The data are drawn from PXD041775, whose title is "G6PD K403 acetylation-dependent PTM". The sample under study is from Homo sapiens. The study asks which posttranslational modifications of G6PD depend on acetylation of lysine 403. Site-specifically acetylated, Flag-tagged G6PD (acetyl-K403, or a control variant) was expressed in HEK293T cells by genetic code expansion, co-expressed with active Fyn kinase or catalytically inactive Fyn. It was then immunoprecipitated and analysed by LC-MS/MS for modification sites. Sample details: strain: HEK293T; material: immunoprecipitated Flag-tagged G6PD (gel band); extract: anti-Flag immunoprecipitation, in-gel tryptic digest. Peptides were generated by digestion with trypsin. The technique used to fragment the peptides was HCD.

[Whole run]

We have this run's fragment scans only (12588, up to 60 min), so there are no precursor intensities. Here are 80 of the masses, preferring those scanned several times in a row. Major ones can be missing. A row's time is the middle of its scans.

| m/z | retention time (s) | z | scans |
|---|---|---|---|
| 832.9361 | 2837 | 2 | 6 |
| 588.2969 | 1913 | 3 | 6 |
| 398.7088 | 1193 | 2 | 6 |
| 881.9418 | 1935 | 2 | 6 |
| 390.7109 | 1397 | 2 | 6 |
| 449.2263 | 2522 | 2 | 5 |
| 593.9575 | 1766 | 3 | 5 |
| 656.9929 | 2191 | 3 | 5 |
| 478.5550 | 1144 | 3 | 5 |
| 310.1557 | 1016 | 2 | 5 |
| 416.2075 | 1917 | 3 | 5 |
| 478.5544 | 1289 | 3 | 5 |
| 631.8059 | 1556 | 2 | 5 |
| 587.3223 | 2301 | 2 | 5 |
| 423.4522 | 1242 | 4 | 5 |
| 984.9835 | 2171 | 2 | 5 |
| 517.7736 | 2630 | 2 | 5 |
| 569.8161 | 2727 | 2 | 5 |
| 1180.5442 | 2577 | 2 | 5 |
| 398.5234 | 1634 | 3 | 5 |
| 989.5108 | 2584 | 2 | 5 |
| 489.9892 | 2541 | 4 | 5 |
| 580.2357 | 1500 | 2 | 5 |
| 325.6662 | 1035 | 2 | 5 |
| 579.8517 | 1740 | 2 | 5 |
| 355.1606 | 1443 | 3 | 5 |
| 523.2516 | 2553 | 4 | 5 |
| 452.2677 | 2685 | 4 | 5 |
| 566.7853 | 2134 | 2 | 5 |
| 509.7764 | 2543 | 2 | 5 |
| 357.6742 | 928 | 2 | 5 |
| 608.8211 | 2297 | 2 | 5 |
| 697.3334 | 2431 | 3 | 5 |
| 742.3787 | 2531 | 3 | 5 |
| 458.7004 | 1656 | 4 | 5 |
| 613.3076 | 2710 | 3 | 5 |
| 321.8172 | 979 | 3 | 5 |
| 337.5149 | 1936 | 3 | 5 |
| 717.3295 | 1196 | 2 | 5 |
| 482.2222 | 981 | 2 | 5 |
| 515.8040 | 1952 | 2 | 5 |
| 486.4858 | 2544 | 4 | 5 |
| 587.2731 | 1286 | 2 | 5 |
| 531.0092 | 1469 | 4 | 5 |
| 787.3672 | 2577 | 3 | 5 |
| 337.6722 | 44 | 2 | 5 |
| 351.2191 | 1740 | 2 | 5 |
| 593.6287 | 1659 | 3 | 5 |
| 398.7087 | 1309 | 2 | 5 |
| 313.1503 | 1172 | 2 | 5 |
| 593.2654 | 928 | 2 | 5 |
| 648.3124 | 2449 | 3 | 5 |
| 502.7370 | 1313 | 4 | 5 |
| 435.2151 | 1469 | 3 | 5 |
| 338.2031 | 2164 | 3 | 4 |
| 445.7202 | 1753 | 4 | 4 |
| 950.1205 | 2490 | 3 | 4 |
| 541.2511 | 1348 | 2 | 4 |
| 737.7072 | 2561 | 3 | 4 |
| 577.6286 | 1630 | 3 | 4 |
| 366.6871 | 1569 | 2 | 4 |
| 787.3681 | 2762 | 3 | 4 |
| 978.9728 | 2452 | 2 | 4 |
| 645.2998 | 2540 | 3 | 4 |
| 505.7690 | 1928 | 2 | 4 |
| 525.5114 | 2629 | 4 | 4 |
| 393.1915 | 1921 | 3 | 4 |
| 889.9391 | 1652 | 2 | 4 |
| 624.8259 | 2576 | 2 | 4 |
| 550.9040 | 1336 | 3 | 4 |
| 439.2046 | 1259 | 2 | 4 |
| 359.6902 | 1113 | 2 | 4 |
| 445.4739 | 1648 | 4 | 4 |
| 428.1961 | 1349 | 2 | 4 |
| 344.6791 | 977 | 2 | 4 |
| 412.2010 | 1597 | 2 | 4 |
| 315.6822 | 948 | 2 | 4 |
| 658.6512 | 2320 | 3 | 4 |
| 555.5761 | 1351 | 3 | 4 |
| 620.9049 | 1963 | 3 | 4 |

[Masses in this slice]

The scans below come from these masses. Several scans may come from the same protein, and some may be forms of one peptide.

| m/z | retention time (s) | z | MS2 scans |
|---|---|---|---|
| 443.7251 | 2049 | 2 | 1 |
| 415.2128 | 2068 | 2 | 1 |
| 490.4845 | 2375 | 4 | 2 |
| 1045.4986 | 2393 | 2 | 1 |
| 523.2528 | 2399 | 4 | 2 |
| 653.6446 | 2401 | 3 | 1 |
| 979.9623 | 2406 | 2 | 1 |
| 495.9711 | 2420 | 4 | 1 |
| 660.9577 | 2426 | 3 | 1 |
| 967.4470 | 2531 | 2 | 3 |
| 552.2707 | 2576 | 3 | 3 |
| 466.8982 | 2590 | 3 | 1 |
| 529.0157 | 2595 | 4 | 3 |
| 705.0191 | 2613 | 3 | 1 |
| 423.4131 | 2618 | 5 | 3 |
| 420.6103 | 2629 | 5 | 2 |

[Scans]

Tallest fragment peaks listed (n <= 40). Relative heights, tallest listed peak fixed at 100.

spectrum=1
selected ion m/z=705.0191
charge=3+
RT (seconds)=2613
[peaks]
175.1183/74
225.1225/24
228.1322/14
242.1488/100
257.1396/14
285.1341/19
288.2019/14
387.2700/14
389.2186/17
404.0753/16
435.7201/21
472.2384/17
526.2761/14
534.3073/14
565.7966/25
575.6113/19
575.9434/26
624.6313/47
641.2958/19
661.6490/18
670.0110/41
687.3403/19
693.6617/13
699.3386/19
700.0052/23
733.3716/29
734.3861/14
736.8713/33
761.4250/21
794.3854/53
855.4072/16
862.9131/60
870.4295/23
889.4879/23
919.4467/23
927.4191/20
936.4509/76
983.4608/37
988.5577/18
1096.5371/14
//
Suggested sequence: LQFHDVAGDIFHQQC[+71.0371]KR - moderate, 70%
Protein: Glucose-6-phosphate 1-dehydrogenase (G6PD, P11413), if the peptide is right
Peaks accounted for:
175.1183 → y1
225.1225 → b2-NH3
228.1322 → int. VAG
242.1488 → b2
257.1396 → int. FH-CO
285.1341 → int. FH
389.2186 → b3
435.7201 → y6^2
526.2761 → b4
565.7966 → y8^2
575.6113 → y14^3
575.9434 → y14^3+i
624.6313 → y15^3
641.2958 → b5
687.3403 → y11^2
699.3386 → precursor-NH3^3
733.3716 → y5
736.8713 → y12^2
794.3854 → y13^2
862.9131 → y14^2
870.4295 → y6
936.4509 → y15^2
983.4608 → b9
1096.5371 → b10

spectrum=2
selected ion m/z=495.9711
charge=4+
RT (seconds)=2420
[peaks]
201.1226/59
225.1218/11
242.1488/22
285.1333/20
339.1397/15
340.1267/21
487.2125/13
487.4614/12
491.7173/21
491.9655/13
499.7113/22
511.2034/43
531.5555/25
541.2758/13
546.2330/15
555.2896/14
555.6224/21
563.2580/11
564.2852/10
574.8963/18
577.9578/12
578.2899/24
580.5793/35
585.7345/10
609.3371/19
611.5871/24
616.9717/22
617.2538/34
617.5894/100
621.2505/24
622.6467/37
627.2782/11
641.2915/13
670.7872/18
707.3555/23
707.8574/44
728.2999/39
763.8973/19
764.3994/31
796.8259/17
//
Suggested sequence: LQFHDVAGDIFHQQC[+57.0215]K plus a calcium ion in place of two protons (+37.947 Da), site not determined - high, 90%
Protein: Glucose-6-phosphate 1-dehydrogenase (G6PD, P11413)
Peaks accounted for:
225.1218 → b2-NH3
242.1488 → b2
491.7173 → precursor-NH3^4
491.9655 → precursor-NH3^4+i
511.2034 → b9^2
531.5555 → y13^3
546.2330 → y4-NH3
563.2580 → y4
580.5793 → y14^3
585.7345 → y9^2
621.2505 → y10^2
670.7872 → y11^2
728.2999 → y12^2
796.8259 → y13^2

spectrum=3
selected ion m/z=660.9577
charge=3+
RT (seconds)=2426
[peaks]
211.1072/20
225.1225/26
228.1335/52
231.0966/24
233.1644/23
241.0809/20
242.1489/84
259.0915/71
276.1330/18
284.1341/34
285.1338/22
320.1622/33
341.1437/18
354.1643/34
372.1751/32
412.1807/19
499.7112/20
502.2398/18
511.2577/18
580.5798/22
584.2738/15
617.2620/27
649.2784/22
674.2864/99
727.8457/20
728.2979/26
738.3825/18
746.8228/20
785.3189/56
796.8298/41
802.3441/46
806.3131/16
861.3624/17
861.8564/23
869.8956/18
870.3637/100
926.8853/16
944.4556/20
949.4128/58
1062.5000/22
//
The same neutral mass and time as scan 2, whose b2, y12^2, y13^2 and y14^3 are here too. So it is probably the same peptide, though this scan can't settle it alone.
Suggested sequence: none found

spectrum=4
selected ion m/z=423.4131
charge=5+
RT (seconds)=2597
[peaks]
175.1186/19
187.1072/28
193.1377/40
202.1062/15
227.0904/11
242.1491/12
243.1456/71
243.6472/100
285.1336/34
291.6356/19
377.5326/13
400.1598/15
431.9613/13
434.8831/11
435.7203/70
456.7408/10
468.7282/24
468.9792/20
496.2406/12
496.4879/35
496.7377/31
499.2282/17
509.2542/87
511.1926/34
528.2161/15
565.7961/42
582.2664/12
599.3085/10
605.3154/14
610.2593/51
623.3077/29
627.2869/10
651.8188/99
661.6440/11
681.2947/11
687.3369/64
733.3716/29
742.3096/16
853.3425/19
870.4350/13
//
Against scan 2, the neutral mass is about 132.17 Da heavier. Shared peaks include that scan's b2. Moved by the same mass, divided by the ion's charge: that scan's y9^2 to 651.8188 (y10^2 here), y10^2 to 687.3369 (y11^2 here).
Suggested sequence: LQFHDVAGDIFHQQC[+71.0371]KR - moderate, 70%
Protein: Glucose-6-phosphate 1-dehydrogenase (G6PD, P11413), if the peptide is right
Peaks accounted for:
175.1186 → y1
242.1491 → b2
285.1336 → int. FH
377.5326 → y8^3
400.1598 → int. FHD
434.8831 → y10^3
435.7203 → y6^2
499.2282 → int. FHDV
509.2542 → y7^2
528.2161 → int. QFHD
565.7961 → y8^2
605.3154 → y4
623.3077 → y9^2
651.8188 → y10^2
687.3369 → y11^2
733.3716 → y5
870.4350 → y6

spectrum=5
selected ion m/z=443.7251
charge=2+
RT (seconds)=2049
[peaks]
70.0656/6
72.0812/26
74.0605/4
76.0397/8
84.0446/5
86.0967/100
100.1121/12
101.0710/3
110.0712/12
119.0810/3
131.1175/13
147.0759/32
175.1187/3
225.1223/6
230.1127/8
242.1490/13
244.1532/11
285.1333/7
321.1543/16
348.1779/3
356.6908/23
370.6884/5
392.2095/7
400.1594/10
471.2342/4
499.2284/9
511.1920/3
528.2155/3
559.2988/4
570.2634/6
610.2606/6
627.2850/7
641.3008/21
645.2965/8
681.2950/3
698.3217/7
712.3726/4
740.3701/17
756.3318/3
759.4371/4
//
Suggested sequence: LQFHDVAG - high, 90%
Protein: Glucose-6-phosphate 1-dehydrogenase (G6PD, P11413)
Peaks accounted for:
72.0812 → immonium V
76.0397 → y1
84.0446 → immonium Q-NH3
86.0967 → immonium L/I
101.0710 → immonium Q
110.0712 → immonium H
147.0759 → y2
225.1223 → b2-NH3
242.1490 → b2
285.1333 → int. FH
321.1543 → b5^2
370.6884 → b6^2
400.1594 → int. FHD
499.2284 → int. FHDV
528.2155 → int. QFHD
627.2850 → y6-H2O
641.3008 → b5
645.2965 → y6
712.3726 → a6
740.3701 → b6
756.3318 → y7-NH3

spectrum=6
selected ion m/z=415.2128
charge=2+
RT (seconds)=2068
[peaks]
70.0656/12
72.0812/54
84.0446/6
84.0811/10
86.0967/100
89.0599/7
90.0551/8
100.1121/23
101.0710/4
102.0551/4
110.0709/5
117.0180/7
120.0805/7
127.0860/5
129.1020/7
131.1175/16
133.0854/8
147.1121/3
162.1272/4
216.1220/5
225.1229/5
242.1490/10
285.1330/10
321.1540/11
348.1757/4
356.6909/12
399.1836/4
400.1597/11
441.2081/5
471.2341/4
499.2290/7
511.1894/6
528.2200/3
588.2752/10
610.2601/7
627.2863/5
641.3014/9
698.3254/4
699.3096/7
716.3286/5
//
Compared with scan 5, the neutral mass is about 57.02 Da lighter. Recurring here: scan 5's b2, b5 and b5^2. Shifted by that mass: scan 5's y2 to 90.0551 (y1 here), y6 to 588.2752 (y5 here).
Suggested sequence: LQFHDVA - very high, 99%
Protein: Glucose-6-phosphate 1-dehydrogenase (G6PD, P11413)
Peaks accounted for:
72.0812 → immonium V
84.0446 → immonium Q-NH3
86.0967 → immonium L/I
90.0551 → y1
101.0710 → immonium Q
110.0709 → immonium H
120.0805 → immonium F
225.1229 → b2-NH3
242.1490 → b2
285.1330 → int. FH
321.1540 → b5^2
400.1597 → int. FHD
441.2081 → y4
499.2290 → int. FHDV
528.2200 → int. QFHD
588.2752 → y5
641.3014 → b5
698.3254 → y6-H2O
699.3096 → y6-NH3
716.3286 → y6

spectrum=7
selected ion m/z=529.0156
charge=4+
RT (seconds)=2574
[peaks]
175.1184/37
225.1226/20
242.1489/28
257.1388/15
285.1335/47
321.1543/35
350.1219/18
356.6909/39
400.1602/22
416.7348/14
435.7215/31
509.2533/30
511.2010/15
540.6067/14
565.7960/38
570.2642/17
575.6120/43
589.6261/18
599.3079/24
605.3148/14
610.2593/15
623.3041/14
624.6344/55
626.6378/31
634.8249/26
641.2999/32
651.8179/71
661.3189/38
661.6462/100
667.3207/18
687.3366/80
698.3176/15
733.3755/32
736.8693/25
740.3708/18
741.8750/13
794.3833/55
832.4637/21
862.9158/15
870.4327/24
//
Against scan 5, this peptide measures about 1226.60 Da heavier. Shared peaks include that scan's b2, b5, b5^2 and b6.
Suggested sequence: LQFHDVAGDIFHQQC[+71.0371]KR - moderate, 70%
Protein: Glucose-6-phosphate 1-dehydrogenase (G6PD, P11413), if the peptide is right
Peaks accounted for:
175.1184 → y1
225.1226 → b2-NH3
242.1489 → b2
257.1388 → int. FH-CO
285.1335 → int. FH
321.1543 → b5^2
400.1602 → int. FHD
435.7215 → y6^2
509.2533 → y7^2
565.7960 → y8^2
575.6120 → y14^3
605.3148 → y4
623.3041 → y9^2
624.6344 → y15^3
641.2999 → b5
651.8179 → y10^2
667.3207 → y16^3
687.3366 → y11^2
733.3755 → y5
736.8693 → y12^2
740.3708 → b6
794.3833 → y13^2
862.9158 → y14^2
870.4327 → y6

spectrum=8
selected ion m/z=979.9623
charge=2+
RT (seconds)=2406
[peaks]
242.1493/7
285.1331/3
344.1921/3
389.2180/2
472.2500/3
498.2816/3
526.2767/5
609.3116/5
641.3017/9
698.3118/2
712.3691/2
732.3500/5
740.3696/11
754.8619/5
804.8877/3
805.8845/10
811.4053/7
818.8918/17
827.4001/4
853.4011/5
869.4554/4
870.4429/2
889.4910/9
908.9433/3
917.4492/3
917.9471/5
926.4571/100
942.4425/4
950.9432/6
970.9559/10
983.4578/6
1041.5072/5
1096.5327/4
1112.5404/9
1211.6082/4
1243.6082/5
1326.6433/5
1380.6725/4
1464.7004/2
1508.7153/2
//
Suggested sequence: not identified

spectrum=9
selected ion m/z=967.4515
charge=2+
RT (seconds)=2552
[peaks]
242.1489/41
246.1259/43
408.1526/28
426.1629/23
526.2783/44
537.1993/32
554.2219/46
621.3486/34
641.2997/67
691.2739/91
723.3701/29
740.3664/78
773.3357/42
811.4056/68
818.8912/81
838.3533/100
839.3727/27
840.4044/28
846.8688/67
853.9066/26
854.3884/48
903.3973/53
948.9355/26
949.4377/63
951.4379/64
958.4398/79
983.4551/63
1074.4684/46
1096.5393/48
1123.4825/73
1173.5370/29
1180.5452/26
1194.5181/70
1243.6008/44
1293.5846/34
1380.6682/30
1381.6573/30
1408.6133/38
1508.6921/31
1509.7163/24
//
Relative to scan 5, this peptide measures about 1047.45 Da heavier. Recurring here: scan 5's b2, b5 and b6. Shifted by that mass: that scan's y1 to 1123.4825 (y9 here), y2 to 1194.5181 (y10 here).
Suggested sequence: LQFHDVAGDIFHQQC[+47.9847]K - high, 85%
Protein: Glucose-6-phosphate 1-dehydrogenase (G6PD, P11413)
Peaks accounted for:
242.1489 → b2
408.1526 → y3-H2O
426.1629 → y3
526.2783 → b4
537.1993 → y4-NH3
554.2219 → y4
641.2997 → b5
691.2739 → y5
740.3664 → b6
773.3357 → y13^2
811.4056 → b7
818.8912 → b14^2
838.3533 → y6
846.8688 → y14^2
951.4379 → y7
958.4398 → precursor-H2O^2
983.4551 → b9
1096.5393 → b10
1123.4825 → y9
1194.5181 → y10
1243.6008 → b11
1293.5846 → y11
1380.6682 → b12
1408.6133 → y12

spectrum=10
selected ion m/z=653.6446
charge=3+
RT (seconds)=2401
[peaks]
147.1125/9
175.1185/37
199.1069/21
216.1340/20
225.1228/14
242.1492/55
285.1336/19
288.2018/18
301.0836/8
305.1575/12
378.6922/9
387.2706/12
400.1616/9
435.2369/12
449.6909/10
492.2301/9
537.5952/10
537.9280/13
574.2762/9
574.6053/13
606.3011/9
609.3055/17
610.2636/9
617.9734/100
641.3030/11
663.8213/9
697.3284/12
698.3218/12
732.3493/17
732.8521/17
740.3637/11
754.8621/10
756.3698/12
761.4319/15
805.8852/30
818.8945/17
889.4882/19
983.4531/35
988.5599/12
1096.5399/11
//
Suggested sequence: no peptide assigned

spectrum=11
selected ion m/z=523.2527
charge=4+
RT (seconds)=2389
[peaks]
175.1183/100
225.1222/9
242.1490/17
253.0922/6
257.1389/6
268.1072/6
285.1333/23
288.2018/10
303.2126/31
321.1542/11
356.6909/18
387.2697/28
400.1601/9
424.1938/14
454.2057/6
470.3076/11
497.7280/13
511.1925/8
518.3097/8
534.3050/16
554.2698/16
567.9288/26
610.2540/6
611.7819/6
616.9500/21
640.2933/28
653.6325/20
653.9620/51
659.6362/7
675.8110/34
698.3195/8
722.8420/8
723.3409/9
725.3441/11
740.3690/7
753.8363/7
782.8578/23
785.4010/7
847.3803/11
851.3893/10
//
Relative to scan 9, the neutral mass is about 156.09 Da heavier. Recurring here: scan 9's b2 and b6. Shifted by that mass, divided by the ion's charge: that scan's y5 to 847.3803 (y6 here), y13^2 to 851.3893 (y14^2 here).
Suggested sequence: LQFHDVAGDIFHQQC[+47.9847]KR - high, 90%
Protein: Glucose-6-phosphate 1-dehydrogenase (G6PD, P11413)
Peaks accounted for:
175.1183 → y1
225.1222 → b2-NH3
242.1490 → b2
253.0922 → int. HD
257.1389 → int. FH-CO
285.1333 → int. FH
303.2126 → y2
321.1542 → b5^2
400.1601 → int. FHD
424.1938 → y6^2
454.2057 → y3
497.7280 → y7^2
554.2698 → y8^2
567.9288 → y14^3
611.7819 → y9^2
616.9500 → y15^3
640.2933 → y10^2
659.6362 → y16^3
675.8110 → y11^2
723.3409 → b6-NH3
725.3441 → y12^2
740.3690 → b6
782.8578 → y13^2
847.3803 → y6
851.3893 → y14^2

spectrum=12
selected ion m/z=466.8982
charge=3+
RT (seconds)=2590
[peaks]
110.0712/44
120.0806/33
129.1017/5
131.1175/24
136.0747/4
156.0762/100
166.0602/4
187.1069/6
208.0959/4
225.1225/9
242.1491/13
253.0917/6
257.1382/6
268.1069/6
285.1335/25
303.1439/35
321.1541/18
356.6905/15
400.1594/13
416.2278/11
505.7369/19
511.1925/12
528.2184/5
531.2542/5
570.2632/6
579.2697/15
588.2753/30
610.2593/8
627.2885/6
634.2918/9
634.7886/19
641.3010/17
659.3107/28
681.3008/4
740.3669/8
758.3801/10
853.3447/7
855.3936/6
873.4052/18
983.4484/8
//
Relative to scan 5, the neutral mass is about 512.24 Da heavier. The peaks in common include that scan's b2, b5, b5^2 and b6. Moved by the same mass: that scan's y1 to 588.2753 (y5 here), y2 to 659.3107 (y6 here).
Suggested sequence: LQFHDVAGDIFH - very high, 99%
Protein: Glucose-6-phosphate 1-dehydrogenase (G6PD, P11413)
Peaks accounted for:
110.0712 → immonium H
120.0806 → immonium F
156.0762 → y1
225.1225 → b2-NH3
242.1491 → b2
253.0917 → int. HD
285.1335 → y2-H2O
303.1439 → y2
321.1541 → b5^2
400.1594 → int. FHD
416.2278 → y3
505.7369 → y9^2
528.2184 → int. QFHD
531.2542 → y4
570.2632 → y5-H2O
579.2697 → y10^2
588.2753 → y5
634.2918 → y11-H2O^2
634.7886 → y11-NH3^2
641.3010 → b5
659.3107 → y6
740.3669 → b6
758.3801 → y7
855.3936 → y8-H2O
873.4052 → y8
983.4484 → b9

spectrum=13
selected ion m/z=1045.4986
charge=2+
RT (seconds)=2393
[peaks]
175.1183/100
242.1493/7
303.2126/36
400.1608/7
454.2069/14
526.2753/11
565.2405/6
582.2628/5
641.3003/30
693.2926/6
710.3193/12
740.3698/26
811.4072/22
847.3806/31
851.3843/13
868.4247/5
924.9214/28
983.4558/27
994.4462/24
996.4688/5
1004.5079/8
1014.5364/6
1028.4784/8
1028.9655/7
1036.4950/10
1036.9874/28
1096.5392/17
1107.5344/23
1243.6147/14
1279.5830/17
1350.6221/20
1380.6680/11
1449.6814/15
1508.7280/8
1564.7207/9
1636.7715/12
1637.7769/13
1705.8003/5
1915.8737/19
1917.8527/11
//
The same neutral mass as scan 11, in a different charge state and at about the same time. Recurring here: that scan's b2, b6, y1, y2, y3, y6 and y14^2.
Suggested sequence: LQFHDVAGDIFHQQC[+47.9847]KR - low, 55%
Protein: Glucose-6-phosphate 1-dehydrogenase (G6PD, P11413), if the peptide is right
Peaks accounted for:
175.1183 → y1
242.1493 → b2
303.2126 → y2
400.1608 → int. FHD
454.2069 → y3
526.2753 → b4
565.2405 → y4-NH3
582.2628 → y4
641.3003 → b5
693.2926 → y5-NH3
710.3193 → y5
740.3698 → b6
811.4072 → b7
847.3806 → y6
851.3843 → y14^2
868.4247 → b8
924.9214 → y15^2
983.4558 → b9
994.4462 → y7
1036.4950 → precursor-H2O^2
1036.9874 → precursor-NH3^2
1096.5392 → b10
1107.5344 → y8
1243.6147 → b11
1279.5830 → y10
1350.6221 → y11
1380.6680 → b12
1449.6814 → y12
1508.7280 → b13
1564.7207 → y13
1636.7715 → b14
1637.7769 → b14+i
1915.8737 → b16

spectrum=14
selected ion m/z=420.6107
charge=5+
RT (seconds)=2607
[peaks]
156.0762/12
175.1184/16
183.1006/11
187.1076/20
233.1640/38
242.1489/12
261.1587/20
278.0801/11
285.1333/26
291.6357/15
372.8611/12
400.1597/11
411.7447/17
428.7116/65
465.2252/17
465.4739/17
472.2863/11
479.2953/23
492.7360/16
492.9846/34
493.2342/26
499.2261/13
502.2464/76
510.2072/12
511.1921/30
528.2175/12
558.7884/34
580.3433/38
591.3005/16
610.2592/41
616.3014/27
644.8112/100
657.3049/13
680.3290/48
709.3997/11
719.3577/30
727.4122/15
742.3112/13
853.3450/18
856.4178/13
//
Relative to scan 11, the neutral mass is about 9.04 Da heavier. The peaks in common include that scan's b2 and y1. Moved by the same mass, divided by the ion's charge: that scan's y6 to 856.4178, y6^2 to 428.7116, y7^2 to 502.2464, y8^2 to 558.7884, y9^2 to 616.3014.
Suggested sequence: LQFHDVAGDIFHQQC[+57.0215]KR - very high, 99%
Protein: Glucose-6-phosphate 1-dehydrogenase (G6PD, P11413)
Peaks accounted for:
175.1184 → y1
233.1640 → int. IF-CO
242.1489 → b2
261.1587 → int. IF
285.1333 → int. FH
372.8611 → y8^3
400.1597 → int. FHD
428.7116 → y6^2
499.2261 → int. FHDV
502.2464 → y7^2
528.2175 → int. QFHD
558.7884 → y8^2
591.3005 → y4
616.3014 → y9^2
644.8112 → y10^2
680.3290 → y11^2
719.3577 → y5
856.4178 → y6

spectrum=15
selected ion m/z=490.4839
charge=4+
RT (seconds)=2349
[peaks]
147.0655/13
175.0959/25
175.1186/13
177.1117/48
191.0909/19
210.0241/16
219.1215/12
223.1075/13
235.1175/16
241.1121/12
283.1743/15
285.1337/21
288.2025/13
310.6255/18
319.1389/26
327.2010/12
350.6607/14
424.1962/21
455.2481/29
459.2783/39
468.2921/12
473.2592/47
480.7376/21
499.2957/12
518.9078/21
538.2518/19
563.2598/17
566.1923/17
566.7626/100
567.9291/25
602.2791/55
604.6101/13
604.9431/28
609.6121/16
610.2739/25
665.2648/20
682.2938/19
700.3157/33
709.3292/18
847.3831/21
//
Suggested sequence: no confident match

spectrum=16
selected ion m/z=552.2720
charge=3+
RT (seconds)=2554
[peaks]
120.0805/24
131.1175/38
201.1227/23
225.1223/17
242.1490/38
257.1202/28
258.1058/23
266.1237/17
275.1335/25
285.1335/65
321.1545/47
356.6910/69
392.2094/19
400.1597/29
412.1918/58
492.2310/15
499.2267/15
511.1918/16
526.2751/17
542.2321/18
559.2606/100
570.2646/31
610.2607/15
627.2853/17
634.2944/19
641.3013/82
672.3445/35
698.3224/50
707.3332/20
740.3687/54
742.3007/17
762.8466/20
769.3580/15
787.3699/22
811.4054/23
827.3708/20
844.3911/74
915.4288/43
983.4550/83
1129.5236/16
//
Against scan 12, this peptide measures about 256.12 Da heavier. The peaks in common include scan 12's b2, b5, b5^2, b6 and b9. Shifted by that mass: that scan's y1 to 412.1918 (y3 here), y2 to 559.2606 (y4 here), y3 to 672.3445 (y5 here), y4 to 787.3699 (y6 here), y5 to 844.3911 (y7 here).
Suggested sequence: LQFHDVAGDIFHQQ - very high, 99%
Protein: Glucose-6-phosphate 1-dehydrogenase (G6PD, P11413)
Peaks accounted for:
120.0805 → immonium F
225.1223 → b2-NH3
242.1490 → b2
258.1058 → y2-NH3
266.1237 → int. HQ
275.1335 → y2
285.1335 → int. FH
321.1545 → b5^2
400.1597 → int. FHD
412.1918 → y3
492.2310 → b9^2
499.2267 → int. FHDV
526.2751 → b4
542.2321 → y4-NH3
559.2606 → y4
641.3013 → b5
672.3445 → y5
698.3224 → y12-H2O^2
707.3332 → y12^2
740.3687 → b6
762.8466 → y13-NH3^2
769.3580 → y6-H2O
787.3699 → y6
811.4054 → b7
827.3708 → y7-NH3
844.3911 → y7
915.4288 → y8
983.4550 → b9
1129.5236 → y10

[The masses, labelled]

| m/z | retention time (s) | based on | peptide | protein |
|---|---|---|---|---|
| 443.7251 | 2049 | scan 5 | LQFHDVAG | G6PD |
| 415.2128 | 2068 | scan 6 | LQFHDVA | G6PD |
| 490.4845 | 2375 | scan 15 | not assigned | - |
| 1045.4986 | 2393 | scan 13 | LQFHDVAGDIFHQQC[+47.9847]KR (uncertain) | G6PD, if the peptide is right |
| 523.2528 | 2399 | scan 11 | LQFHDVAGDIFHQQC[+47.9847]KR | G6PD |
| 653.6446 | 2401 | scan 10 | not assigned | - |
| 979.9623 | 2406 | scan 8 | not assigned | - |
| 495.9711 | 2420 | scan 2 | LQFHDVAGDIFHQQC[+57.0215]K plus a calcium ion in place of two protons (+37.947 Da), site not determined | G6PD |
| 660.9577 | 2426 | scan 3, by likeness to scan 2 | LQFHDVAGDIFHQQC[+57.0215]K with a calcium ion in place of two protons (+37.947 Da) (unlocalised) | G6PD |
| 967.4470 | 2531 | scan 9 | LQFHDVAGDIFHQQC[+47.9847]K | G6PD |
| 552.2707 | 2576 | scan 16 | LQFHDVAGDIFHQQ | G6PD |
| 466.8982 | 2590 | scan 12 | LQFHDVAGDIFH | G6PD |
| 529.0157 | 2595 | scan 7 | LQFHDVAGDIFHQQC[+71.0371]KR (uncertain) | G6PD, if the peptide is right |
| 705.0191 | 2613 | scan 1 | LQFHDVAGDIFHQQC[+71.0371]KR (uncertain) | G6PD, if the peptide is right |
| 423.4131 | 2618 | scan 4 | LQFHDVAGDIFHQQC[+71.0371]KR (uncertain) | G6PD, if the peptide is right |
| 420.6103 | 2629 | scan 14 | LQFHDVAGDIFHQQC[+57.0215]KR | G6PD |

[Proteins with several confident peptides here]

- Scans 2, 5, 6, 9, 11, 12, 14 and 16: 6 peptides of Glucose-6-phosphate 1-dehydrogenase (G6PD, P11413). These scans cover residues 371-387 of its 515 residues. Scans 1, 4, 7 and 13 may belong here too.